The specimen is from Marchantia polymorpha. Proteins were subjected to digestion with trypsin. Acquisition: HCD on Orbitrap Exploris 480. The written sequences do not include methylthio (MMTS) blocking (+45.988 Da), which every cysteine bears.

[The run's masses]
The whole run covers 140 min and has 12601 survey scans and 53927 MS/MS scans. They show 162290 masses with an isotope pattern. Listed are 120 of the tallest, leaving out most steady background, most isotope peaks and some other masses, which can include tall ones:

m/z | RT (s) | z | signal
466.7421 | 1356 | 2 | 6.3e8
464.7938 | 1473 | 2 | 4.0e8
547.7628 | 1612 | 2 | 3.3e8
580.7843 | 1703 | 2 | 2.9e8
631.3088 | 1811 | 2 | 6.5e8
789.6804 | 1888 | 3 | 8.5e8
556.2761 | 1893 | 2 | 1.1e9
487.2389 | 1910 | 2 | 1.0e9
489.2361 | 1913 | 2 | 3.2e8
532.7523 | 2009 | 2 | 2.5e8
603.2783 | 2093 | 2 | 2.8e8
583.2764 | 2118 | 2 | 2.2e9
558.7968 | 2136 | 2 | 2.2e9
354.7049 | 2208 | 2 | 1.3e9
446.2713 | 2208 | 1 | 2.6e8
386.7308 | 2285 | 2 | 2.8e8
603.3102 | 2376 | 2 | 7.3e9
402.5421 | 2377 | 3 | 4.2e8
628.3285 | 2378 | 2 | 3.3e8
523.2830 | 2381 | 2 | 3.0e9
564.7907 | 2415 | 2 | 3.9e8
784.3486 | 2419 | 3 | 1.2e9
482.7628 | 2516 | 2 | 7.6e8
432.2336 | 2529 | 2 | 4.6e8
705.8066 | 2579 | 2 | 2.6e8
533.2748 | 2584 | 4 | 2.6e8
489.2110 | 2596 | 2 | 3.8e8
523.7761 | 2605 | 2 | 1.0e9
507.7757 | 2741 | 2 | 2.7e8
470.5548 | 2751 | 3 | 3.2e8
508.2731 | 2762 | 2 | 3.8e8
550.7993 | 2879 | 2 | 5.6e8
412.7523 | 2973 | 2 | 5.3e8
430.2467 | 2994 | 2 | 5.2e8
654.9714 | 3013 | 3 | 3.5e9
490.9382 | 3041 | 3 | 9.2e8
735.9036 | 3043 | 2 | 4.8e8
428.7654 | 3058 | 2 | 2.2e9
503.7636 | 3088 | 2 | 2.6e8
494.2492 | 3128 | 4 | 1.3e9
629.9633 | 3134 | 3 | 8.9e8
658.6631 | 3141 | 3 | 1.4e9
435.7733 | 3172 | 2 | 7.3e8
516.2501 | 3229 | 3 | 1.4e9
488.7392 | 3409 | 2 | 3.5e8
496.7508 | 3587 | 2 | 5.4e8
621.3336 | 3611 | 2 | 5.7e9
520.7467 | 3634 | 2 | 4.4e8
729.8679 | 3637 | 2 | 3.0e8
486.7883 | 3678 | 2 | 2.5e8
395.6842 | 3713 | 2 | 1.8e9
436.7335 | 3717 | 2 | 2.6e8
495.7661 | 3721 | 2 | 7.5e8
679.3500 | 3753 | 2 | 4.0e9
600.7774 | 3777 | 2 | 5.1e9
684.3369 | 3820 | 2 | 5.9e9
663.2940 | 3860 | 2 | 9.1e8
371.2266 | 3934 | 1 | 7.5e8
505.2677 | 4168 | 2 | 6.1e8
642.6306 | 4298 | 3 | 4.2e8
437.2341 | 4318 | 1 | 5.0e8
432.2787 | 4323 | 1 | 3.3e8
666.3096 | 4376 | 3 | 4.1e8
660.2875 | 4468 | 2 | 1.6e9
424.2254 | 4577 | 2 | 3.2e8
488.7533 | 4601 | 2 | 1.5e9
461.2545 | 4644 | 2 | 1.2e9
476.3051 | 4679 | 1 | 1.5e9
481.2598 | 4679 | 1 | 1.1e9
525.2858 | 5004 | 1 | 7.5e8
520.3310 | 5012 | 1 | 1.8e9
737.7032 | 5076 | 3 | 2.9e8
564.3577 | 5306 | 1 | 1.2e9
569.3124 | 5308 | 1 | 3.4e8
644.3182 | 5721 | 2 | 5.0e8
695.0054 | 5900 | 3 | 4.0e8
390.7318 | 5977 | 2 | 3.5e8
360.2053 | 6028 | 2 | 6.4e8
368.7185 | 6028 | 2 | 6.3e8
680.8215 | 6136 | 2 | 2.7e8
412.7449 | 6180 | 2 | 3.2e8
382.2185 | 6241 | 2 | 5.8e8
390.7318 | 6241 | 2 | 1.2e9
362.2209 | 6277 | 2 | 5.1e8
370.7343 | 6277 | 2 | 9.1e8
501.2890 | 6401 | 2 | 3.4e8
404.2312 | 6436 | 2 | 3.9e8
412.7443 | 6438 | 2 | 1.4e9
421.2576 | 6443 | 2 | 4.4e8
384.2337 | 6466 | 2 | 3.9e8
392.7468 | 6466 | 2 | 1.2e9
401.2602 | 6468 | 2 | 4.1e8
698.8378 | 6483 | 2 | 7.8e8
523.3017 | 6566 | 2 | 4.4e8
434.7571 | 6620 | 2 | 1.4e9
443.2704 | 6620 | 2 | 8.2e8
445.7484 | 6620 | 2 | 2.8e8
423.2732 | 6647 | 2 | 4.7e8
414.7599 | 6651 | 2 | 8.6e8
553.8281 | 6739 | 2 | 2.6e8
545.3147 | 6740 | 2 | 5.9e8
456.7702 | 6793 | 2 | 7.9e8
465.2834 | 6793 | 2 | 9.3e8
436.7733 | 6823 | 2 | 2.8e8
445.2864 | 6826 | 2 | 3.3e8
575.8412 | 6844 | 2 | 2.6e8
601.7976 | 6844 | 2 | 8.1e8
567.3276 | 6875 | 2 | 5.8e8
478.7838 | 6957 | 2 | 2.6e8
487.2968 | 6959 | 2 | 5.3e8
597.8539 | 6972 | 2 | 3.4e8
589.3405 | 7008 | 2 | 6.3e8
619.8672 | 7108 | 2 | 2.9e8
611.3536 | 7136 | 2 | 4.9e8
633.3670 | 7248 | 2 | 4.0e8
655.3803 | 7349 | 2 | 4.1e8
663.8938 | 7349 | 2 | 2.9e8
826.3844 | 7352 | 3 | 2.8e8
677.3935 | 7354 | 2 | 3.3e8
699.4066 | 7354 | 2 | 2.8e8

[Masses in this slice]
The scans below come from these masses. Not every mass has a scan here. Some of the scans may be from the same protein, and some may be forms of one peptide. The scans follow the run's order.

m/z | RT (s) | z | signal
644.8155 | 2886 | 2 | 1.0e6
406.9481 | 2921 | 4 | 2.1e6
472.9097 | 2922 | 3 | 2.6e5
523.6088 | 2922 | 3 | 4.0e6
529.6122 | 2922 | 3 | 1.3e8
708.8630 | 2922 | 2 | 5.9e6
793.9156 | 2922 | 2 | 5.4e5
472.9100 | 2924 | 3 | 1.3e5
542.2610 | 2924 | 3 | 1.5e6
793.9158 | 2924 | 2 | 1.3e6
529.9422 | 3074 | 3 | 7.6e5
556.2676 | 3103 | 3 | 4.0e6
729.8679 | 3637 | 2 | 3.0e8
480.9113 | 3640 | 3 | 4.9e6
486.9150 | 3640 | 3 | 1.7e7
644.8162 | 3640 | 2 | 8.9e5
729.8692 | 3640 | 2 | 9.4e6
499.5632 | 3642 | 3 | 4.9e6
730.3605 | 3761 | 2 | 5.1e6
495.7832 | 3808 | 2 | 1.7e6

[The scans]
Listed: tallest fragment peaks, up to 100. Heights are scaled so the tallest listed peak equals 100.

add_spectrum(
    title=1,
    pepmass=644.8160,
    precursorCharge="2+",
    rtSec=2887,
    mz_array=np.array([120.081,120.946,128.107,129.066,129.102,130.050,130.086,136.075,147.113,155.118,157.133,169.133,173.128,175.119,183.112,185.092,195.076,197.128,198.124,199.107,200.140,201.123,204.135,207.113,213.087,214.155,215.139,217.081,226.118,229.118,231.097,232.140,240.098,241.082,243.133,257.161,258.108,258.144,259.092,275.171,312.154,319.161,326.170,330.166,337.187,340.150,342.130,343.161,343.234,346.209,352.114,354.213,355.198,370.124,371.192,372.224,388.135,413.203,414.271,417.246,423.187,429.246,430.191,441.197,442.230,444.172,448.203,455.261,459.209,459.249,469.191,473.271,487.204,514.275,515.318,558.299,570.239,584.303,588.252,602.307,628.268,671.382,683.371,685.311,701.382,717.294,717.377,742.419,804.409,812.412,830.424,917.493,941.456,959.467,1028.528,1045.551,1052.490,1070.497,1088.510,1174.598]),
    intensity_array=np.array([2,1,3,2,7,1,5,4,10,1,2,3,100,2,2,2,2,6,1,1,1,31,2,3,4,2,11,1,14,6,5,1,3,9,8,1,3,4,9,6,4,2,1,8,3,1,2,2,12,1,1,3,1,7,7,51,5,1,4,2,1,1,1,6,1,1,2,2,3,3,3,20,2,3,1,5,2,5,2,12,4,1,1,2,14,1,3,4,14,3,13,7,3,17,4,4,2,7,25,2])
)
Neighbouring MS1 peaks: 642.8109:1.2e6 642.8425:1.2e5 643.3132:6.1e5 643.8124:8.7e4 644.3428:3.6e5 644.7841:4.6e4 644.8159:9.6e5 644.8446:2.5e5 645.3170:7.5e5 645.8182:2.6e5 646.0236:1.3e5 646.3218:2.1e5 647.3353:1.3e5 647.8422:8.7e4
Leading candidate: SIEEEVETPQK
P(correct): 99%
Source protein: Nucleolar protein 56 (AXG93_2415s1090, A0A176VUP9)
Identified fragments: y1 = 147.113, y2 = 275.171, y3 = 372.224, y4 = 473.271, y6 = 701.382, y7 = 830.424, y8 = 959.467, y9 = 1088.510, b2 = 201.123, b3 = 330.166, b4 = 459.209, b5 = 588.252, y1-H2O = 129.102, y1-NH3 = 130.086, y2-H2O = 257.161, y2-NH3 = 258.144, y3-H2O = 354.213, y3-NH3 = 355.198, y4-H2O = 455.261, y5-H2O = 584.303, y6-H2O = 683.371, y7-H2O = 812.412, y8-H2O = 941.456, y9-H2O = 1070.497, b2-H2O = 183.112, b3-H2O = 312.154, b4-H2O = 441.197, b5-H2O = 570.239, a2 = 173.128, internal PQ-CO = 198.124, internal TP = 199.107, internal ET-H2O = 213.087, internal IE-CO = 215.139, internal PQ = 226.118, internal EV = 229.118, internal ET = 231.097, internal EE-H2O = 241.082, internal IE = 243.133, internal EE = 259.092, internal EEE-H2O = 370.124, internal EEE = 388.135, internal EEEV = 487.204

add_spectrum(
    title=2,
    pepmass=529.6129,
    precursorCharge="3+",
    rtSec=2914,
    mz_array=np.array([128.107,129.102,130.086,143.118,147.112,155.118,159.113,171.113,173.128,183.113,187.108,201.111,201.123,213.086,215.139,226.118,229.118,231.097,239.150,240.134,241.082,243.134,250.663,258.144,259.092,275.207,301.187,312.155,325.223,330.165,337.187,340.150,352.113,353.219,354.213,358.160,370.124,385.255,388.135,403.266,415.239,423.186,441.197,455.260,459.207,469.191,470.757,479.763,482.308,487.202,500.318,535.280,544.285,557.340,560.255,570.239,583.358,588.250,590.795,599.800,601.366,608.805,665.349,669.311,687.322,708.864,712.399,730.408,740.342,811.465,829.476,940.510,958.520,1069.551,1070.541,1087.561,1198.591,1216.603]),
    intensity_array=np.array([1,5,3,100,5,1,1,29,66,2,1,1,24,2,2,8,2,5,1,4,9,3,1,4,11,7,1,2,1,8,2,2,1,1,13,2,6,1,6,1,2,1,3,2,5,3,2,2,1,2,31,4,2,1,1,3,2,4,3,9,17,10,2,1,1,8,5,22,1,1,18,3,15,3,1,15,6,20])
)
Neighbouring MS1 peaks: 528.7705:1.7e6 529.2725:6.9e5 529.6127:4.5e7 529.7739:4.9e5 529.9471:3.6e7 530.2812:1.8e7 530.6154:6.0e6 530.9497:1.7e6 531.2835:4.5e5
Leading candidate: AVSIEEEVETPQKK
P(correct): 99%
Source protein: Nucleolar protein 56 (AXG93_2415s1090, A0A176VUP9)
Identified fragments: y1 = 147.112, y2 = 275.207, y3 = 403.266, y4 = 500.318, y4²⁺ = 250.663, y5 = 601.366, y5²⁺ = 301.187, y6 = 730.408, y7 = 829.476, y7²⁺ = 415.239, y8 = 958.520, y8²⁺ = 479.763, y9 = 1087.561, y9²⁺ = 544.285, y10 = 1216.603, y10²⁺ = 608.805, y11²⁺ = 665.349, y12²⁺ = 708.864, b2 = 171.113, b3 = 258.144, y1-H2O = 129.102, y1-NH3 = 130.086, y3-H2O = 385.255, y4-H2O = 482.308, y5-H2O = 583.358, y6-H2O = 712.399, y7-H2O = 811.465, y8-H2O = 940.510, y8-H2O²⁺ = 470.757, y9-H2O = 1069.551, y9-NH3 = 1070.541, y9-H2O²⁺ = 535.280, y10-H2O = 1198.591, y10-H2O²⁺ = 599.800, b3-H2O = 240.134, b4-H2O = 353.219, b7-H2O = 740.342, a2 = 143.118, internal VS-CO = 159.113, internal SI-CO = 173.128, internal SI-H2O = 183.113, internal VS = 187.108, internal SI = 201.123, internal ET-H2O = 213.086, internal IE-CO = 215.139, internal PQ = 226.118, internal EV = 229.118, internal ET = 231.097, internal EE-H2O = 241.082, internal IE = 243.134, internal EE = 259.092, internal SIE-H2O = 312.155, internal SIE = 330.165, internal EEV-H2O = 340.150, internal PQK = 354.213, internal EEV = 358.160, internal EEE-H2O = 370.124, internal EEE = 388.135, internal TPQK = 455.260, internal SIEE = 459.207, internal EEEV = 487.202

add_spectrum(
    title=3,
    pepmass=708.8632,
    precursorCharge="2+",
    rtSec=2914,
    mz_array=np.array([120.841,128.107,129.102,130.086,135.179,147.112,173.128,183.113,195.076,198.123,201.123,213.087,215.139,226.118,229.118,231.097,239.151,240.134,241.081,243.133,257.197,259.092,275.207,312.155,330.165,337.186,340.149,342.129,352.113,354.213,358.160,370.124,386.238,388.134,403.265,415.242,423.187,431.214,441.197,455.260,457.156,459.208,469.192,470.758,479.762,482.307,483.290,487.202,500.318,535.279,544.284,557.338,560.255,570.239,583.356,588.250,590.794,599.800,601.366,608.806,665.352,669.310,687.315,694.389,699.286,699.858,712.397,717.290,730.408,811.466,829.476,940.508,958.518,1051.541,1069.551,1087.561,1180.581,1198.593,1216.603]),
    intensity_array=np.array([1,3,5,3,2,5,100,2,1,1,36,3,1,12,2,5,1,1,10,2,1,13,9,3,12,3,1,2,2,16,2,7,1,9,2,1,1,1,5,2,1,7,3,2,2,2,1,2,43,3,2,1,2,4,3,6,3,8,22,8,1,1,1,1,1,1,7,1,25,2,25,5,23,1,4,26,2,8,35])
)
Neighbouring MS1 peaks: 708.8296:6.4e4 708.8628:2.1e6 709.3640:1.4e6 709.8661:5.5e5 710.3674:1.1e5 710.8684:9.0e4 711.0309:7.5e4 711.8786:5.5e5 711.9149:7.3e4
Against scan 1, this peptide measures about 128.09 Da heavier. The peaks in common include scan 1's b2, b3, b4, b5 and y1. Shifted by that mass: that scan's y2 to 403.265 (y3 here), y3 to 500.318 (y4 here), y4 to 601.366 (y5 here), y6 to 829.476 (y7 here), y7 to 958.518 (y8 here).
Leading candidate: SIEEEVETPQKK
P(correct): 99%
Source protein: Nucleolar protein 56 (AXG93_2415s1090, A0A176VUP9)
Identified fragments: y1 = 147.112, y2 = 275.207, y3 = 403.265, y4 = 500.318, y5 = 601.366, y6 = 730.408, y7 = 829.476, y7²⁺ = 415.242, y8 = 958.518, y8²⁺ = 479.762, y9 = 1087.561, y9²⁺ = 544.284, y10 = 1216.603, y10²⁺ = 608.806, y11²⁺ = 665.352, b2 = 201.123, b3 = 330.165, b4 = 459.208, b5 = 588.250, b6 = 687.315, y1-H2O = 129.102, y1-NH3 = 130.086, y2-H2O = 257.197, y3-NH3 = 386.238, y4-H2O = 482.307, y4-NH3 = 483.290, y5-H2O = 583.356, y6-H2O = 712.397, y7-H2O = 811.466, y8-H2O = 940.508, y8-H2O²⁺ = 470.758, y9-H2O = 1069.551, y9-H2O²⁺ = 535.279, y10-H2O = 1198.593, y10-H2O²⁺ = 599.800, b2-H2O = 183.113, b3-H2O = 312.155, b4-H2O = 441.197, b5-H2O = 570.239, b6-H2O = 669.310, a2 = 173.128, a4 = 431.214, a5 = 560.255, parent-H2O²⁺ = 699.858, internal PQ-CO = 198.123, internal ET-H2O = 213.087, internal IE-CO = 215.139, internal PQ = 226.118, internal EV = 229.118, internal ET = 231.097, internal EE-H2O = 241.081, internal IE = 243.133, internal EE = 259.092, internal EEV-H2O = 340.149, internal PQK = 354.213, internal EEV = 358.160, internal EEE-H2O = 370.124, internal EEE = 388.134, internal TPQK = 455.260, internal EEEV = 487.202

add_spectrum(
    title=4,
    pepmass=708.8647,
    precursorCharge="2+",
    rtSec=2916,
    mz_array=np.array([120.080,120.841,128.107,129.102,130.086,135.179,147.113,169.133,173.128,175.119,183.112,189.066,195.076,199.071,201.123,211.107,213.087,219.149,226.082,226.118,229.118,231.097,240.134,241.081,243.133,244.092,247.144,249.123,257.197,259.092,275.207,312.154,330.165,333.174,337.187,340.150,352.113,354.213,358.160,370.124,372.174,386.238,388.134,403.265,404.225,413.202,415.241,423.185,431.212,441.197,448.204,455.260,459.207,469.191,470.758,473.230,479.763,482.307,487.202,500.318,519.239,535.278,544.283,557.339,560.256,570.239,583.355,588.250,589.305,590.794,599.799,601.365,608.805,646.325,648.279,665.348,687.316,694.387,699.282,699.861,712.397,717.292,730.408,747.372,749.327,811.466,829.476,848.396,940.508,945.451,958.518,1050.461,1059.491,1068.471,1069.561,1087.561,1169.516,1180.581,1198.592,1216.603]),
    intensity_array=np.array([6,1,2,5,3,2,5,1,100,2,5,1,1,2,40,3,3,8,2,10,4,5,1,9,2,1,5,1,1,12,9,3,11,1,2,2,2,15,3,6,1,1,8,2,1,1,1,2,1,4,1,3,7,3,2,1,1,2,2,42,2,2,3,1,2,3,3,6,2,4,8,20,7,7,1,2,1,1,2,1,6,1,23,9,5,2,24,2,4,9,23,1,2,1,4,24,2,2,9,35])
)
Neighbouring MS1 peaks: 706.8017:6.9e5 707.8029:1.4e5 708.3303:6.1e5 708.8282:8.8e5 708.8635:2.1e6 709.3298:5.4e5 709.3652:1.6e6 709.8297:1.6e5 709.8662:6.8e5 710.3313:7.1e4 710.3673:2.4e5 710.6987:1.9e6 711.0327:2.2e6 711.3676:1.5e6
The same precursor as scan 3 and at about the same time. Shared peaks include scan 3's y7²⁺, y8, y8²⁺, y9, y9²⁺, y10, y10²⁺ and y11²⁺.
Leading candidate: SIEEEVETPQKK
P(correct): 99%
Source protein: Nucleolar protein 56 (AXG93_2415s1090, A0A176VUP9)
Identified fragments: y1 = 147.113, y2 = 275.207, y3 = 403.265, y4 = 500.318, y5 = 601.365, y6 = 730.408, y7 = 829.476, y7²⁺ = 415.241, y8 = 958.518, y8²⁺ = 479.763, y9 = 1087.561, y9²⁺ = 544.283, y10 = 1216.603, y10²⁺ = 608.805, y11²⁺ = 665.348, b2 = 201.123, b3 = 330.165, b4 = 459.207, b5 = 588.250, b6 = 687.316, y1-H2O = 129.102, y1-NH3 = 130.086, y2-H2O = 257.197, y3-NH3 = 386.238, y4-H2O = 482.307, y5-H2O = 583.355, y6-H2O = 712.397, y7-H2O = 811.466, y8-H2O = 940.508, y8-H2O²⁺ = 470.758, y9-H2O²⁺ = 535.278, y10-H2O = 1198.592, y10-H2O²⁺ = 599.799, b2-H2O = 183.112, b3-H2O = 312.154, b4-H2O = 441.197, b5-H2O = 570.239, a2 = 173.128, a4 = 431.212, a5 = 560.256, parent-H2O²⁺ = 699.861, internal EV-H2O = 211.107, internal ET-H2O = 213.087, internal PQ = 226.118, internal EV = 229.118, internal ET = 231.097, internal EE-H2O = 241.081, internal IE = 243.133, internal EE = 259.092, internal EEV-H2O = 340.150, internal PQK = 354.213, internal EEV = 358.160, internal EEE-H2O = 370.124, internal IEE = 372.174, internal EEE = 388.134, internal TPQK = 455.260, internal EEEV = 487.202

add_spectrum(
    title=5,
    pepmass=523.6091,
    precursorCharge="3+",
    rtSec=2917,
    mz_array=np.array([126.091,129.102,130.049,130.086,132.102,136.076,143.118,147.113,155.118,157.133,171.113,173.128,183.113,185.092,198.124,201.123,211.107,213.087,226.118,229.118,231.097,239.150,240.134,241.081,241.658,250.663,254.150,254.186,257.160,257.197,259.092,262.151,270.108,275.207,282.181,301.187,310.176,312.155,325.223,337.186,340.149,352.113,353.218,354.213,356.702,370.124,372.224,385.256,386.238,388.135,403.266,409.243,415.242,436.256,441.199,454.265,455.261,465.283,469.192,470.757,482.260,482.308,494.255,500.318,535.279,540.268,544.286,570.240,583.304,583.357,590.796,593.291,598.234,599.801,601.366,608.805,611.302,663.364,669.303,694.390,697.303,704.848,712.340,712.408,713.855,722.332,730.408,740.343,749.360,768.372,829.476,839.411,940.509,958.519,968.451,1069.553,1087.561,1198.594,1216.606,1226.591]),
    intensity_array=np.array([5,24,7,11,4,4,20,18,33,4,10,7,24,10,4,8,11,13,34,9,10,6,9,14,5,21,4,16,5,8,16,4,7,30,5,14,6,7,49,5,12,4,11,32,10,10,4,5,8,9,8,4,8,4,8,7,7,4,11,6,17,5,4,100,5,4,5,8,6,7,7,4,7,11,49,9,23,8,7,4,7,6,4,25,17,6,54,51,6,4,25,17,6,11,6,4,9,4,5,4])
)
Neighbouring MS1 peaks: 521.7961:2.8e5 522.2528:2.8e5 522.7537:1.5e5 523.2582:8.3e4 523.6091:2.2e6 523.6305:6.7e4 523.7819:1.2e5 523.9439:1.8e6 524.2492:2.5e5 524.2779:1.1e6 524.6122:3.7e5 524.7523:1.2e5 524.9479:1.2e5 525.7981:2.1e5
Against scan 2, this peptide measures about 18.01 Da lighter. The peaks in common include that scan's y6, y7, y7²⁺, y8, y9, y9²⁺, y10 and y10²⁺. Shifted by that mass: scan 2's b3 to 240.134.
Leading candidate: AVS[Dehydrated]IEEEVETPQKK
P(correct): 80%
Not ruled out: AVSIE[Dehydrated]EEVETPQKK - 5%
Source protein: Nucleolar protein 56 (AXG93_2415s1090, A0A176VUP9)
Identified fragments for the first candidate: y1 = 147.113, y2 = 275.207, y3 = 403.266, y4 = 500.318, y4²⁺ = 250.663, y5 = 601.366, y5²⁺ = 301.187, y6 = 730.408, y7 = 829.476, y7²⁺ = 415.242, y8 = 958.519, y9 = 1087.561, y9²⁺ = 544.286, y10 = 1216.606, y10²⁺ = 608.805, b2 = 171.113, b3 = 240.134, b4 = 353.218, b5 = 482.260, b6 = 611.302, b7 = 740.343, b8 = 839.411, b9 = 968.451, y1-H2O = 129.102, y1-NH3 = 130.086, y2-H2O = 257.197, y3-H2O = 385.256, y3-NH3 = 386.238, y4-H2O = 482.308, y5-H2O = 583.357, y6-H2O²⁺ = 356.702, y8-H2O = 940.509, y8-H2O²⁺ = 470.757, y9-H2O = 1069.553, y9-H2O²⁺ = 535.279, y10-H2O = 1198.594, y10-H2O²⁺ = 599.801, b6-H2O = 593.291, b7-H2O = 722.332, a2 = 143.118, a4 = 325.223, a5 = 454.265, a6 = 583.304, internal S[Dehydrated]I-CO = 155.118, internal S[Dehydrated]I = 183.113, internal PQ-CO = 198.124, internal EV-CO = 201.123, internal EV-H2O = 211.107, internal ET-H2O = 213.087, internal PQ = 226.118, internal EV = 229.118, internal ET = 231.097, internal EE-H2O = 241.081, internal QK = 257.160, internal EE = 259.092, internal VS[Dehydrated]I = 282.181, internal S[Dehydrated]IE = 312.155, internal PQK = 354.213, internal EEE-H2O = 370.124, internal EEE = 388.135, internal S[Dehydrated]IEE = 441.199, internal TPQK = 455.261

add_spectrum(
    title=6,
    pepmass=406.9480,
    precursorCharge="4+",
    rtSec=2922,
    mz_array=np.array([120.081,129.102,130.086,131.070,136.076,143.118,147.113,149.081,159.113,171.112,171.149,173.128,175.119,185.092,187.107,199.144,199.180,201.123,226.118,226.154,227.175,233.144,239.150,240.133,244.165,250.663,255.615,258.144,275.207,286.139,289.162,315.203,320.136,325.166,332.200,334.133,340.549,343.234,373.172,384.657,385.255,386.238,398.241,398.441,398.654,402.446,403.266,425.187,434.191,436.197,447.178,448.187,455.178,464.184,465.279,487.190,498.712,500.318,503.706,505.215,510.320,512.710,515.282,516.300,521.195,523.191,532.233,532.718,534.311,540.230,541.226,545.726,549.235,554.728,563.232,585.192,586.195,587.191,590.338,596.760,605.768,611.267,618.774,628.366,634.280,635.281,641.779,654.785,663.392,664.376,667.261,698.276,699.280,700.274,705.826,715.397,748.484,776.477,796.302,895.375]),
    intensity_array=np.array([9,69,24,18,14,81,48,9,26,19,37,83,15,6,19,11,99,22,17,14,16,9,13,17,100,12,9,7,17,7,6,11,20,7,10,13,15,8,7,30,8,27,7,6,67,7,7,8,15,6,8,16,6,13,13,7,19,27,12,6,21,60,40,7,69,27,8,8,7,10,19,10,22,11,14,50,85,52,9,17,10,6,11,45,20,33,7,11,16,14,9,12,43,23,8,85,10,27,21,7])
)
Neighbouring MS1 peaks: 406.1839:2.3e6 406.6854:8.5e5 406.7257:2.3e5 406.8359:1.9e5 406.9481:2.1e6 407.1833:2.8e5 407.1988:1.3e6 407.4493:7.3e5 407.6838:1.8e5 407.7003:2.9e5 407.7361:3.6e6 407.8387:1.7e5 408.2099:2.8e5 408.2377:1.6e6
Against scan 2, the neutral mass is about 37.95 Da heavier. Shared peaks include scan 2's b2, b3, y1, y2, y3, y4 and y4²⁺.
Leading candidate: AVSIEEEVETPQKK with a calcium ion in place of two protons (+37.947 Da) (unlocalised)
P(correct): 75%
Source protein: Nucleolar protein 56 (AXG93_2415s1090, A0A176VUP9), if the peptide is right
Identified fragments: y1 = 147.113, y2 = 275.207, y3 = 403.266, y4 = 500.318, y4²⁺ = 250.663, b2 = 171.112, b3 = 258.144, b6 = 667.261, b7 = 796.302, b8 = 895.375, y1-H2O = 129.102, y1-NH3 = 130.086, y3-H2O = 385.255, y3-NH3 = 386.238, y10-H2O²⁺ = 618.774, b3-H2O = 240.133, a2 = 143.118, parent-H2O⁴⁺ = 402.446

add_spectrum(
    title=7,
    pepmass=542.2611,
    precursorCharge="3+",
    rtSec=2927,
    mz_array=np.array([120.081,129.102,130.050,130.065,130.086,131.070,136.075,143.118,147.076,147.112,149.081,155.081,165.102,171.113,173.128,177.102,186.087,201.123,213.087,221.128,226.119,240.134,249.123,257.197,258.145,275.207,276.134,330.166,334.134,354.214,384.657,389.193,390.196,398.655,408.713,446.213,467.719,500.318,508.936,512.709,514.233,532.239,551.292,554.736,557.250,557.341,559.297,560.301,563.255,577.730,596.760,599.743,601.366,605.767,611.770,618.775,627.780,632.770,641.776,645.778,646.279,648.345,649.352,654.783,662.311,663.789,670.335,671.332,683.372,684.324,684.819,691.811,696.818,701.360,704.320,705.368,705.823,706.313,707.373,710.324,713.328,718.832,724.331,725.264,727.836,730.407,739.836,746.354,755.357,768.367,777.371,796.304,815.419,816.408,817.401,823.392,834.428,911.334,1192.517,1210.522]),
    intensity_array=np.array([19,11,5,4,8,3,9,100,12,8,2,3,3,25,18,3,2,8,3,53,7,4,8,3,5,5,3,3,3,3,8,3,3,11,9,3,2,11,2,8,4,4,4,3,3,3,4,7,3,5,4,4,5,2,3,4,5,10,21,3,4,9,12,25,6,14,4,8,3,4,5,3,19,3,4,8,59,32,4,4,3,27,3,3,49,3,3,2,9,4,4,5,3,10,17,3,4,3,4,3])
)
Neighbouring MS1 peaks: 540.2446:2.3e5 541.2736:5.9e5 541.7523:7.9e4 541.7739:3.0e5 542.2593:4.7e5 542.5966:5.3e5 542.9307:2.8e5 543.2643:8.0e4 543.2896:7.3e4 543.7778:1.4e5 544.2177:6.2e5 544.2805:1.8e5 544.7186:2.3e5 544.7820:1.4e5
Relative to scan 2, this peptide measures about 37.94 Da heavier. Recurring here: that scan's b2, b3, y1, y2, y4, y5 and y6. Moved by the same mass, divided by the ion's charge: scan 2's y9²⁺ to 563.255, y10²⁺ to 627.780, y11²⁺ to 684.324, y12²⁺ to 727.836.
Leading candidate: AVSIEEEVETPQKK plus a calcium ion in place of two protons (+37.947 Da), site not determined
P(correct): 90%
Source protein: Nucleolar protein 56 (AXG93_2415s1090, A0A176VUP9)
Identified fragments: y1 = 147.112, y2 = 275.207, y4 = 500.318, y5 = 601.366, y6 = 730.407, y9²⁺ = 563.255, y10²⁺ = 627.780, y11²⁺ = 684.324, y12²⁺ = 727.836, y13²⁺ = 777.371, b2 = 171.113, b3 = 258.145, b7 = 796.304, b13²⁺ = 739.836, y1-H2O = 129.102, y1-NH3 = 130.086, y2-H2O = 257.197, y10-H2O²⁺ = 618.775, y12-H2O²⁺ = 718.832, y13-H2O²⁺ = 768.367, b3-H2O = 240.134, a2 = 143.118, internal SIE = 330.166, internal PQK = 354.214, y11²⁺ iso1 = 684.819

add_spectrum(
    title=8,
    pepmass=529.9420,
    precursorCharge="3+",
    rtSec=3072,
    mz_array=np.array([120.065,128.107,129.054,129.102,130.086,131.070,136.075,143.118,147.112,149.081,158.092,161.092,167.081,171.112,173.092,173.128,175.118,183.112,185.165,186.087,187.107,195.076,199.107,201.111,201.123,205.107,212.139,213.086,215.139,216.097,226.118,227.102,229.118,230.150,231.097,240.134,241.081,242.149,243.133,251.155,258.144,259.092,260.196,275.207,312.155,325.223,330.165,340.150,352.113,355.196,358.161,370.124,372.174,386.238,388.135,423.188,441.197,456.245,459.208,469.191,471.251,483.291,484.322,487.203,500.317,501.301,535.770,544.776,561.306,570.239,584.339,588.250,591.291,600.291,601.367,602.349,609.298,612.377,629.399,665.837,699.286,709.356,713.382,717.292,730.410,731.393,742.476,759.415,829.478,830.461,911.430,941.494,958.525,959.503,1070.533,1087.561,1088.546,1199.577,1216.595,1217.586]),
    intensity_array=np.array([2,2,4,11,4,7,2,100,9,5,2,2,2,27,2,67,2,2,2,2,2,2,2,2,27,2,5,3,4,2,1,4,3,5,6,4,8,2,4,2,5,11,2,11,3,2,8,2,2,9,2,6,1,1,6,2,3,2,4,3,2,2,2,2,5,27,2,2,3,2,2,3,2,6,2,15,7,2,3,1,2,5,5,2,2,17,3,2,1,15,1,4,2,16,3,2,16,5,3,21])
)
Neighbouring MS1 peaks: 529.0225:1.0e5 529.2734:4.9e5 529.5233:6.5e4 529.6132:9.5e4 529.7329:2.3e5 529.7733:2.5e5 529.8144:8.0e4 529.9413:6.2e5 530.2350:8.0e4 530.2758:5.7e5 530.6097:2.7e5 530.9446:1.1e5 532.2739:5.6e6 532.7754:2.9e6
Compared with scan 2, the neutral mass is about 0.99 Da heavier. The peaks in common include scan 2's b2, b3, y1 and y2. Moved by the same mass, divided by the ion's charge: that scan's y4 to 501.301, y4²⁺ to 251.155, y5 to 602.349, y6 to 731.393, y7 to 830.461.
Leading candidate: AVSIEEEVETPQ[Deamidated]KK
P(correct): 98%
Source protein: Nucleolar protein 56 (AXG93_2415s1090, A0A176VUP9)
Identified fragments: y1 = 147.112, y2 = 275.207, y4 = 501.301, y4²⁺ = 251.155, y5 = 602.349, y6 = 731.393, y7 = 830.461, y8 = 959.503, y9 = 1088.546, y9²⁺ = 544.776, y10 = 1217.586, y10²⁺ = 609.298, y11²⁺ = 665.837, y12²⁺ = 709.356, b2 = 171.112, b3 = 258.144, y1-H2O = 129.102, y1-NH3 = 130.086, y3-H2O = 386.238, y4-H2O = 483.291, y5-H2O = 584.339, y6-H2O = 713.382, y8-H2O = 941.494, y8-H2O²⁺ = 471.251, y9-H2O = 1070.533, y9-H2O²⁺ = 535.770, y10-H2O = 1199.577, y10-H2O²⁺ = 600.291, b3-H2O = 240.134, a2 = 143.118, a3 = 230.150, internal SI-CO = 173.128, internal SI-H2O = 183.112, internal VS = 187.107, internal TP = 199.107, internal SI = 201.123, internal ET-H2O = 213.086, internal IE-CO = 215.139, internal PQ[Deamidated] = 227.102, internal EV = 229.118, internal ET = 231.097, internal EE-H2O = 241.081, internal IE = 243.133, internal EE = 259.092, internal SIE-H2O = 312.155, internal SIE = 330.165, internal EEV-H2O = 340.150, internal PQ[Deamidated]K = 355.196, internal EEV = 358.161, internal EEE-H2O = 370.124, internal IEE = 372.174, internal EEE = 388.135, internal TPQ[Deamidated]K = 456.245, internal SIEE = 459.208, internal EEEV = 487.203

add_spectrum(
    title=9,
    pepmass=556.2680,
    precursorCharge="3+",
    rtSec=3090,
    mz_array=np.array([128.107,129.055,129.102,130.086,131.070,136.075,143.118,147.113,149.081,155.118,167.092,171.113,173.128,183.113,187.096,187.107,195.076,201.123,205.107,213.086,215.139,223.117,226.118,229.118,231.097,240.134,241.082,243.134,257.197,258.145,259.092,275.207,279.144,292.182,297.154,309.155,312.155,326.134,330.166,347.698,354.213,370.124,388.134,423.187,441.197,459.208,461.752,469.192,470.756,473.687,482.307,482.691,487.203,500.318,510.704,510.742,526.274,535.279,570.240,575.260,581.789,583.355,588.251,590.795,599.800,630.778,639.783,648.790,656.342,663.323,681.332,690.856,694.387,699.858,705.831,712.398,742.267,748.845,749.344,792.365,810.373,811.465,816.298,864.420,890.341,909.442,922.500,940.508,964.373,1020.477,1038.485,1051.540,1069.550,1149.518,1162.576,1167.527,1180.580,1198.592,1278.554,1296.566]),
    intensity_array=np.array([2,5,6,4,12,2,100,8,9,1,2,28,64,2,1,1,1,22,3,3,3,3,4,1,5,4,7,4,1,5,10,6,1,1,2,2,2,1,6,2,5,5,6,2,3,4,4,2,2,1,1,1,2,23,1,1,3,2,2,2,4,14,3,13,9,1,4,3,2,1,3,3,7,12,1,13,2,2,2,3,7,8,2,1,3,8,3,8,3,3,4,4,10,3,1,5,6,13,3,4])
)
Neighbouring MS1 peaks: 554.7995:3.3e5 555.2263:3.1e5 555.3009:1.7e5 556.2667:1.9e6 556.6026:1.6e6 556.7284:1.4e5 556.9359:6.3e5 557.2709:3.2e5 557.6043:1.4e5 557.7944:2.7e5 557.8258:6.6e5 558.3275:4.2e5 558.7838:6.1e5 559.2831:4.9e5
Against scan 2, this peptide measures about 79.97 Da heavier. The peaks in common include that scan's b2, b3, y1, y2 and y4. Shifted by that mass: scan 2's y5 to 681.332, y6 to 810.373, y7 to 909.442, y8 to 1038.485, y9 to 1167.527.
Leading candidate: AVSIEEEVET[Phospho]PQKK
P(correct): 99%
Source protein: Nucleolar protein 56 (AXG93_2415s1090, A0A176VUP9)
Identified fragments: y1 = 147.113, y2 = 275.207, y4 = 500.318, y5 = 681.332, y6 = 810.373, y7 = 909.442, y8 = 1038.485, y9 = 1167.527, y10 = 1296.566, y10²⁺ = 648.790, y12²⁺ = 748.845, b2 = 171.113, b3 = 258.145, y1-H2O = 129.102, y1-NH3 = 130.086, y2-H2O = 257.197, y4-H2O = 482.307, y5-H3PO4 = 583.355, y5-H2O = 663.323, y5-H3PO4²⁺ = 292.182, y6-H3PO4 = 712.398, y6-H2O = 792.365, y7-H3PO4 = 811.465, y8-H3PO4 = 940.508, y8-H2O = 1020.477, y8-H3PO4²⁺ = 470.756, y8-H2O²⁺ = 510.742, y9-H3PO4 = 1069.550, y9-H2O = 1149.518, y9-H3PO4²⁺ = 535.279, y9-H2O²⁺ = 575.260, y10-H3PO4 = 1198.592, y10-H2O = 1278.554, y10-H3PO4²⁺ = 599.800, y10-H2O²⁺ = 639.783, y11-H3PO4²⁺ = 656.342, y12-H3PO4²⁺ = 699.858, b3-H2O = 240.134, a2 = 143.118, internal SI-CO = 173.128, internal SI-H2O = 183.113, internal VS = 187.107, internal SI = 201.123, internal IE-CO = 215.139, internal PQ = 226.118, internal EV = 229.118, internal EE-CO = 231.097, internal EE-H2O = 241.082, internal IE = 243.134, internal EE = 259.092, internal SIE-H2O = 312.155, internal SIE = 330.166, internal PQK = 354.213, internal EEE-H2O = 370.124, internal EEE = 388.134, internal SIEE = 459.208, internal EEEV = 487.203, y12²⁺ iso1 = 749.344

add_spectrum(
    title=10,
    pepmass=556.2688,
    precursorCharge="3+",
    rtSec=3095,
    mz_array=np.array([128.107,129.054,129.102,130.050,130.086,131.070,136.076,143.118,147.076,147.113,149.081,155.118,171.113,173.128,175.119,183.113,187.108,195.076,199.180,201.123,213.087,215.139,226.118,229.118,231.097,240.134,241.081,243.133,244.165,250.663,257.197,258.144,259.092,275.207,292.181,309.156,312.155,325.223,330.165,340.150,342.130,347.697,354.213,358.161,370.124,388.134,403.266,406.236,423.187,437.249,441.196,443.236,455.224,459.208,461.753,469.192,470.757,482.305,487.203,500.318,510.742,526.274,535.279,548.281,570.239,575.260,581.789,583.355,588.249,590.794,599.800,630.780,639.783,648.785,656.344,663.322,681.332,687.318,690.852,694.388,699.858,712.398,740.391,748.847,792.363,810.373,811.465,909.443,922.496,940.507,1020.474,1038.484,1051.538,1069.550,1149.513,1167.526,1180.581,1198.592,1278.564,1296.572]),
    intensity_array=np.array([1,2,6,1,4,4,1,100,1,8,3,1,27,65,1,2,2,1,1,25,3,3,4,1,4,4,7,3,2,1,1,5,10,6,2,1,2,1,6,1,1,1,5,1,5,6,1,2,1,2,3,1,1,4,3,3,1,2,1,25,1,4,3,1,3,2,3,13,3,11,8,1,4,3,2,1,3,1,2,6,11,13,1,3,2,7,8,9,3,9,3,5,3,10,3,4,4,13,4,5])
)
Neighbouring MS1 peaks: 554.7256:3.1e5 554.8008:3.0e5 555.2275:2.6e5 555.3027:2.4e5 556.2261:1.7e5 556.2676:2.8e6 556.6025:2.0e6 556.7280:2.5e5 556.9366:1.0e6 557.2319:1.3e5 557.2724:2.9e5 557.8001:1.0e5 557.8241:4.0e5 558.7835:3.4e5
Same precursor as scan 9 and at about the same time. Recurring here: that scan's y5, y6, y7, y8, y9, y10, y10²⁺ and y12²⁺.
Leading candidate: AVSIEEEVET[Phospho]PQKK
P(correct): 99%
Source protein: Nucleolar protein 56 (AXG93_2415s1090, A0A176VUP9)
Identified fragments: y1 = 147.113, y2 = 275.207, y3 = 403.266, y4 = 500.318, y4²⁺ = 250.663, y5 = 681.332, y6 = 810.373, y7 = 909.443, y7²⁺ = 455.224, y8 = 1038.484, y9 = 1167.526, y10 = 1296.572, y10²⁺ = 648.785, y12²⁺ = 748.847, b2 = 171.113, b3 = 258.144, y1-H2O = 129.102, y1-NH3 = 130.086, y2-H2O = 257.197, y4-H2O = 482.305, y5-H3PO4 = 583.355, y5-H2O = 663.322, y5-H3PO4²⁺ = 292.181, y6-H3PO4 = 712.398, y6-H2O = 792.363, y7-H3PO4 = 811.465, y7-H3PO4²⁺ = 406.236, y8-H3PO4 = 940.507, y8-H2O = 1020.474, y8-H3PO4²⁺ = 470.757, y8-H2O²⁺ = 510.742, y9-H3PO4 = 1069.550, y9-H2O = 1149.513, y9-H3PO4²⁺ = 535.279, y9-H2O²⁺ = 575.260, y10-H3PO4 = 1198.592, y10-H2O = 1278.564, y10-H3PO4²⁺ = 599.800, y10-H2O²⁺ = 639.783, y11-H3PO4²⁺ = 656.344, y12-H3PO4²⁺ = 699.858, b3-H2O = 240.134, a2 = 143.118, internal SI-CO = 173.128, internal SI-H2O = 183.113, internal VS = 187.108, internal SI = 201.123, internal IE-CO = 215.139, internal PQ = 226.118, internal EV = 229.118, internal EE-CO = 231.097, internal EE-H2O = 241.081, internal IE = 243.133, internal EE = 259.092, internal SIE-H2O = 312.155, internal SIE = 330.165, internal EEV-H2O = 340.150, internal PQK = 354.213, internal EEV = 358.161, internal EEE-H2O = 370.124, internal EEE = 388.134, internal SIEE = 459.208, internal EEEV = 487.203

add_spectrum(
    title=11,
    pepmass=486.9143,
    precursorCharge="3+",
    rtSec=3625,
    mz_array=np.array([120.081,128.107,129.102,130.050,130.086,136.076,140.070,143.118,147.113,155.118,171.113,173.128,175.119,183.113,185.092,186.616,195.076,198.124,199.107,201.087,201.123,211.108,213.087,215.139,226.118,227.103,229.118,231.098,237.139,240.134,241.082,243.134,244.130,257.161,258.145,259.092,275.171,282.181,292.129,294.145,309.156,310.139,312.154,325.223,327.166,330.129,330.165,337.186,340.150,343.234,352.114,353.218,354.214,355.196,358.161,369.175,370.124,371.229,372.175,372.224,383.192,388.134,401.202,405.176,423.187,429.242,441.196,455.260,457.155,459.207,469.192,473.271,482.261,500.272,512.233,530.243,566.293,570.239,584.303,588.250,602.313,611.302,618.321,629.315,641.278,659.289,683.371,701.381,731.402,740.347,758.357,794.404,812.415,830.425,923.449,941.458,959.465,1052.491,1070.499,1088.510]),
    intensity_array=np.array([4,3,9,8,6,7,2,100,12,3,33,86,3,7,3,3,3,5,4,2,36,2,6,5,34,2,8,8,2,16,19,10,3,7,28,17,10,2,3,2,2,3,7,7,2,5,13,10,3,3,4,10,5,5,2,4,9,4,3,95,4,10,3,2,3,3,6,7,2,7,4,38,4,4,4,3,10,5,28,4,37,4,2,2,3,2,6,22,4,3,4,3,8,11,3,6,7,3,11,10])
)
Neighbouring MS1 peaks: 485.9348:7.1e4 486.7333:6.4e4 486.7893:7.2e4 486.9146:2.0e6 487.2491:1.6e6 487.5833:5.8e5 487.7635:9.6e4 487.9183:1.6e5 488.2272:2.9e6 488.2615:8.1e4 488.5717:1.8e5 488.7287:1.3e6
Against scan 2, this peptide measures about 128.10 Da lighter. Recurring here: scan 2's b2, b3 and y1. Moved by the same mass, divided by the ion's charge: that scan's y3 to 275.171 (y2 here), y4 to 372.224 (y3 here), y4²⁺ to 186.616 (y3²⁺ here), y5 to 473.271 (y4 here), y5²⁺ to 237.139 (y4²⁺ here).
Leading candidate: AVSIEEEVETPQK
P(correct): 99%
Source protein: Nucleolar protein 56 (AXG93_2415s1090, A0A176VUP9)
Identified fragments: y1 = 147.113, y2 = 275.171, y3 = 372.224, y3²⁺ = 186.616, y4 = 473.271, y4²⁺ = 237.139, y5 = 602.313, y6 = 701.381, y7 = 830.425, y8 = 959.465, y9 = 1088.510, y10³⁺ = 401.202, b2 = 171.113, b3 = 258.145, b4 = 371.229, b5 = 500.272, b6 = 629.315, b7 = 758.357, y1-H2O = 129.102, y1-NH3 = 130.086, y2-H2O = 257.161, y3-H2O = 354.214, y3-NH3 = 355.196, y4-H2O = 455.260, y5-H2O = 584.303, y6-H2O = 683.371, y7-H2O = 812.415, y8-H2O = 941.458, y9-H2O = 1070.499, b3-H2O = 240.134, b4-H2O = 353.218, b5-H2O = 482.261, b6-H2O = 611.302, b7-H2O = 740.347, a2 = 143.118, a4 = 343.234, internal SI-CO = 173.128, internal SI-H2O = 183.113, internal PQ-CO = 198.124, internal TP = 199.107, internal SI = 201.123, internal EV-H2O = 211.108, internal ET-H2O = 213.087, internal IE-CO = 215.139, internal PQ = 226.118, internal EV = 229.118, internal ET = 231.098, internal EE-H2O = 241.082, internal IE = 243.134, internal EE = 259.092, internal TPQ-H2O = 309.156, internal SIE-H2O = 312.154, internal TPQ = 327.166, internal SIE = 330.165, internal EEV-H2O = 340.150, internal EEV = 358.161, internal EEE-H2O = 370.124, internal IEE = 372.175, internal EEE = 388.134, internal SIEE = 459.207

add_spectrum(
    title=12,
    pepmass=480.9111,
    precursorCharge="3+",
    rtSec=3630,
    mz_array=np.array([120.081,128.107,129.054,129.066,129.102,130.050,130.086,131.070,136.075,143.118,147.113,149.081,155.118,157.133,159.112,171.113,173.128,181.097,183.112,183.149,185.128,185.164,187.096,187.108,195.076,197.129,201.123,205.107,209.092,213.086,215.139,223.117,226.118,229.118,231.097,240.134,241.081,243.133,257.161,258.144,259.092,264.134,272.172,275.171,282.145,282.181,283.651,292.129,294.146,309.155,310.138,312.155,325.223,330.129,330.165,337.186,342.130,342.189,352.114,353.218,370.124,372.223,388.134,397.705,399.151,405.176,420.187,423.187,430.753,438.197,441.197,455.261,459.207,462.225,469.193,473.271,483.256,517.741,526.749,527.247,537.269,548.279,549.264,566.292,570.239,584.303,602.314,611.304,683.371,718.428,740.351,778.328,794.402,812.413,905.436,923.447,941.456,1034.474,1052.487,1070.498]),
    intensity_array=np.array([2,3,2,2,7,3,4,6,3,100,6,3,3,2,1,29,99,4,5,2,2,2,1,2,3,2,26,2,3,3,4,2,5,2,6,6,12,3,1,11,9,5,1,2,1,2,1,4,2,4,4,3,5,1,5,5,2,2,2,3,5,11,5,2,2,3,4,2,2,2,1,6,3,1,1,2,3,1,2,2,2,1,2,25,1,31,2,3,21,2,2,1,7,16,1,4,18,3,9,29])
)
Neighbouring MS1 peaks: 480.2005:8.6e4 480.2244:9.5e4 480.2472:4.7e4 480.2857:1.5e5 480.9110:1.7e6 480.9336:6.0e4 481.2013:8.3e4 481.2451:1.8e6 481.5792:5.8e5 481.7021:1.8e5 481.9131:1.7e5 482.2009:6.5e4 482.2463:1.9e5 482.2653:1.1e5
Leading candidate: unidentified

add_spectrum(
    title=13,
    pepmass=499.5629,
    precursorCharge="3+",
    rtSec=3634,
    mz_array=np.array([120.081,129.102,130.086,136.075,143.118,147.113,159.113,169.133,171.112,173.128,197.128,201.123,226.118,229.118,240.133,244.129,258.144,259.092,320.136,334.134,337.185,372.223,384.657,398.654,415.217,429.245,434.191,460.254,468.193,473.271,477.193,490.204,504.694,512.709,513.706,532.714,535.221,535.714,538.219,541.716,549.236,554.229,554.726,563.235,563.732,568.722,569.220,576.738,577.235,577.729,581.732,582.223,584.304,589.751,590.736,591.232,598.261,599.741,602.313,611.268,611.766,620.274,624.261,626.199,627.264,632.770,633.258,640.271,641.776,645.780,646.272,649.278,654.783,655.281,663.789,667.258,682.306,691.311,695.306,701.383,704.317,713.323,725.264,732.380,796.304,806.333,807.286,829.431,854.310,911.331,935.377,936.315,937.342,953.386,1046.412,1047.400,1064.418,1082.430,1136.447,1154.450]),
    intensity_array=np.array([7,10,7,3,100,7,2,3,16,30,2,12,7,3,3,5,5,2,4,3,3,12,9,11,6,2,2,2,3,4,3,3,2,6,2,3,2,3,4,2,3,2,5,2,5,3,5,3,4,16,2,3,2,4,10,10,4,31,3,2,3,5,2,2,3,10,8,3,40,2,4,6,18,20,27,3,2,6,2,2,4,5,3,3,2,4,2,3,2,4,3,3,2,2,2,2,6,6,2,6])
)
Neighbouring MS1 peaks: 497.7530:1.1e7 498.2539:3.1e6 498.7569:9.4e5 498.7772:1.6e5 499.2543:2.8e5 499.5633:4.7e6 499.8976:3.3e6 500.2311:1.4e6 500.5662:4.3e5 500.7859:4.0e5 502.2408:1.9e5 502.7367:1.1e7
Relative to scan 11, this peptide measures about 37.95 Da heavier. Shared peaks include scan 11's b2, b3, y1, y3, y4, y5 and y6. Moved by the same mass: that scan's b5 to 538.219, b6 to 667.258, b7 to 796.304.
Leading candidate: AVSIEEEVETPQK with a calcium ion in place of two protons (+37.947 Da) (unlocalised)
P(correct): 90%
Source protein: Nucleolar protein 56 (AXG93_2415s1090, A0A176VUP9)
Identified fragments: y1 = 147.113, y3 = 372.223, y4 = 473.271, y5 = 602.313, y6 = 701.383, y9²⁺ = 563.732, y10²⁺ = 620.274, y11²⁺ = 663.789, y12²⁺ = 713.323, b2 = 171.112, b3 = 258.144, b5 = 538.219, b6 = 667.258, b7 = 796.304, y1-H2O = 129.102, y1-NH3 = 130.086, y5-H2O = 584.304, y9-H2O²⁺ = 554.726, y10-H2O²⁺ = 611.268, y10-NH3²⁺ = 611.766, y11-H2O²⁺ = 654.783, y11-NH3²⁺ = 655.281, y12-H2O²⁺ = 704.317, b3-H2O = 240.133, a2 = 143.118

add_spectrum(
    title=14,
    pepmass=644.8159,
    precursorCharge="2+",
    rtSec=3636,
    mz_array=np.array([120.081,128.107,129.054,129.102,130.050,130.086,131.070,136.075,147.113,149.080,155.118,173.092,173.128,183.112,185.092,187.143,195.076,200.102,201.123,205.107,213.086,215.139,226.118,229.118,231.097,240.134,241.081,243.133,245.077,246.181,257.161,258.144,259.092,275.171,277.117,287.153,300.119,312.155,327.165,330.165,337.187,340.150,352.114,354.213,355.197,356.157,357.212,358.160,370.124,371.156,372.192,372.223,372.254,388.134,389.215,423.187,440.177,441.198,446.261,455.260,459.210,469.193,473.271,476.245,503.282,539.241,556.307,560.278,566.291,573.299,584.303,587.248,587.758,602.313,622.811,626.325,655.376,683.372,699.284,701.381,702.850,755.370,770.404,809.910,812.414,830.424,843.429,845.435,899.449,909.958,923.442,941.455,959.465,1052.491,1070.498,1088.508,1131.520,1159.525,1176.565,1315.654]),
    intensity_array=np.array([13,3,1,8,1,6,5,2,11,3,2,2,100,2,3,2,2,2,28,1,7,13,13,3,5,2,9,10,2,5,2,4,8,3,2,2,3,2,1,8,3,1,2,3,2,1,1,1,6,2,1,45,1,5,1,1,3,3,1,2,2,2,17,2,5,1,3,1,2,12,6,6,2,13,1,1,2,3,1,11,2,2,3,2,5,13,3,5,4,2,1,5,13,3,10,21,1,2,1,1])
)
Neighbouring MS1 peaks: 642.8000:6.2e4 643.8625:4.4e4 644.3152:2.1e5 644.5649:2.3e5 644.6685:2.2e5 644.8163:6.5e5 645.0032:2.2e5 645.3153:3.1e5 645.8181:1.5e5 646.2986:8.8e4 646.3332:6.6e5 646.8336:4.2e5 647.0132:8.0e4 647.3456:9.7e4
Same precursor as scan 1, but 12 min later. Recurring here: that scan's y1, y2, y3, y4, y6, y7, y8 and y9.
Leading candidate: SIEEEVETPQK
P(correct): 99%
Source protein: Nucleolar protein 56 (AXG93_2415s1090, A0A176VUP9)
Identified fragments: y1 = 147.113, y2 = 275.171, y3 = 372.223, y4 = 473.271, y5 = 602.313, y6 = 701.381, y7 = 830.424, y8 = 959.465, y9 = 1088.508, b2 = 201.123, b3 = 330.165, b4 = 459.210, y1-H2O = 129.102, y1-NH3 = 130.086, y2-H2O = 257.161, y2-NH3 = 258.144, y3-H2O = 354.213, y3-NH3 = 355.197, y4-H2O = 455.260, y5-H2O = 584.303, y6-H2O = 683.372, y7-H2O = 812.414, y8-H2O = 941.455, y9-H2O = 1070.498, b2-H2O = 183.112, b3-H2O = 312.155, b4-H2O = 441.198, a2 = 173.128, internal ET-H2O = 213.086, internal IE-CO = 215.139, internal PQ = 226.118, internal EV = 229.118, internal ET = 231.097, internal EE-H2O = 241.081, internal IE = 243.133, internal EE = 259.092, internal TPQ = 327.165, internal EEV-H2O = 340.150, internal EEV = 358.160, internal EEE-H2O = 370.124, internal EEE = 388.134

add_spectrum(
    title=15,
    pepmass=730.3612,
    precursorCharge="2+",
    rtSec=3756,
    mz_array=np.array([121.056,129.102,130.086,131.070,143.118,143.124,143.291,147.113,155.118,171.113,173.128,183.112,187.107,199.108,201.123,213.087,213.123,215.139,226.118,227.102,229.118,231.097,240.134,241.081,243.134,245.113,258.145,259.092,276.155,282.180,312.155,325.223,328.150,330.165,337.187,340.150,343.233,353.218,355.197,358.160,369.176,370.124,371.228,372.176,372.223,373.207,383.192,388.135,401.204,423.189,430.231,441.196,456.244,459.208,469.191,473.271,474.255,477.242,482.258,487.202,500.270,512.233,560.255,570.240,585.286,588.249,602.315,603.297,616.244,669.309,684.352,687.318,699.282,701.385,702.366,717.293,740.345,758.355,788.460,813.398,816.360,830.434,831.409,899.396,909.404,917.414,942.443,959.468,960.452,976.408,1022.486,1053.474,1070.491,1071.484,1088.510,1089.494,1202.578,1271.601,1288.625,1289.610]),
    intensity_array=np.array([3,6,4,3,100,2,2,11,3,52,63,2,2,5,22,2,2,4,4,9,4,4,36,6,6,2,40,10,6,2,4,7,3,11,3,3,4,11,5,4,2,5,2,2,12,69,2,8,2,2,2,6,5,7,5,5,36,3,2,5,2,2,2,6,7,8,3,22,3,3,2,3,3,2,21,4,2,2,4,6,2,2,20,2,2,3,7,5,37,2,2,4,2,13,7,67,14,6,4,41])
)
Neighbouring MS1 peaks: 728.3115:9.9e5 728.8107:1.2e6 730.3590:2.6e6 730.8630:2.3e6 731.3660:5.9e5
Against scan 11, this peptide measures about 0.99 Da heavier. Recurring here: scan 11's b2, b3, b4, b5, b7 and y1. Shifted by that mass: scan 11's y2 to 276.155, y3 to 373.207, y4 to 474.255, y5 to 603.297, y6 to 702.366.
Leading candidate: AVSIEEEVETPQ[Deamidated]K
P(correct): 99%
Source protein: Nucleolar protein 56 (AXG93_2415s1090, A0A176VUP9)
Identified fragments: y1 = 147.113, y2 = 276.155, y3 = 373.207, y4 = 474.255, y5 = 603.297, y6 = 702.366, y7 = 831.409, y8 = 960.452, y9 = 1089.494, y10 = 1202.578, y11 = 1289.610, b2 = 171.113, b3 = 258.145, b4 = 371.228, b5 = 500.270, b7 = 758.355, y1-H2O = 129.102, y1-NH3 = 130.086, y3-H2O = 355.197, y4-H2O = 456.244, y5-H2O = 585.286, y6-H2O = 684.352, y7-H2O = 813.398, y8-H2O = 942.443, y9-H2O = 1071.484, y11-H2O = 1271.601, b3-H2O = 240.134, b4-H2O = 353.218, b5-H2O = 482.258, b7-H2O = 740.345, a2 = 143.118, a4 = 343.233, internal SI-CO = 173.128, internal SI-H2O = 183.112, internal VS = 187.107, internal TP = 199.108, internal SI = 201.123, internal ET-H2O = 213.087, internal IE-CO = 215.139, internal PQ[Deamidated] = 227.102, internal EV = 229.118, internal ET = 231.097, internal EE-H2O = 241.081, internal IE = 243.134, internal EE = 259.092, internal SIE-H2O = 312.155, internal ETP = 328.150, internal SIE = 330.165, internal EEV-H2O = 340.150, internal EEV = 358.160, internal EEE-H2O = 370.124, internal IEE = 372.176, internal EEE = 388.135, internal SIEE = 459.208, internal EEEV = 487.202

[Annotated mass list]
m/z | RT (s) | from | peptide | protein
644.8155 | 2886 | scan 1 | SIEEEVETPQK | Nucleolar protein 56 (A0A176VUP9)
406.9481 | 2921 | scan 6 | AVSIEEEVETPQKK + a calcium ion in place of two protons (+37.947 Da) (site open) (uncertain) | Nucleolar protein 56 (A0A176VUP9), if the peptide is right
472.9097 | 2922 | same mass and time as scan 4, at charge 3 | SIEEEVETPQKK | Nucleolar protein 56 (A0A176VUP9)
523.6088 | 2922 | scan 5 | AVS[Dehydrated]IEEEVETPQKK (site uncertain) | Nucleolar protein 56 (A0A176VUP9)
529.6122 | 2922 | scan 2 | AVSIEEEVETPQKK | Nucleolar protein 56 (A0A176VUP9)
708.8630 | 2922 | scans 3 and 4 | SIEEEVETPQKK | Nucleolar protein 56 (A0A176VUP9)
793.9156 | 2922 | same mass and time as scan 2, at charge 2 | AVSIEEEVETPQKK | Nucleolar protein 56 (A0A176VUP9)
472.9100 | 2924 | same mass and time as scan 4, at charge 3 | SIEEEVETPQKK | Nucleolar protein 56 (A0A176VUP9)
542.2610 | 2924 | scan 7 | AVSIEEEVETPQKK, carrying a calcium ion in place of two protons (+37.947 Da) at an undetermined site | Nucleolar protein 56 (A0A176VUP9)
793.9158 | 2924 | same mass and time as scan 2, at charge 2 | AVSIEEEVETPQKK | Nucleolar protein 56 (A0A176VUP9)
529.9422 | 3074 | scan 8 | AVSIEEEVETPQ[Deamidated]KK | Nucleolar protein 56 (A0A176VUP9)
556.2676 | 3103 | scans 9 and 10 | AVSIEEEVET[Phospho]PQKK | Nucleolar protein 56 (A0A176VUP9)
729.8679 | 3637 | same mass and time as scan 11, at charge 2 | AVSIEEEVETPQK | Nucleolar protein 56 (A0A176VUP9)
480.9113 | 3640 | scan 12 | unknown | -
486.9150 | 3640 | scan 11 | AVSIEEEVETPQK | Nucleolar protein 56 (A0A176VUP9)
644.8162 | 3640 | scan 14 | SIEEEVETPQK | Nucleolar protein 56 (A0A176VUP9)
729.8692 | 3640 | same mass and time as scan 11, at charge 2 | AVSIEEEVETPQK | Nucleolar protein 56 (A0A176VUP9)
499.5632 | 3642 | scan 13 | AVSIEEEVETPQK with a calcium ion in place of two protons (+37.947 Da); the site is not settled | Nucleolar protein 56 (A0A176VUP9)
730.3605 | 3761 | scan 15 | AVSIEEEVETPQ[Deamidated]K | Nucleolar protein 56 (A0A176VUP9)
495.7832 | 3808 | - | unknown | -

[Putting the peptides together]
- Scans 1, 2, 3, 4, 5, 7, 8, 9, 10, 11, 13, 14 and 15: 4 peptides of Nucleolar protein 56 (AXG93_2415s1090, A0A176VUP9). These scans cover residues 595-608 of its 618 residues. Scan 6 may belong here too.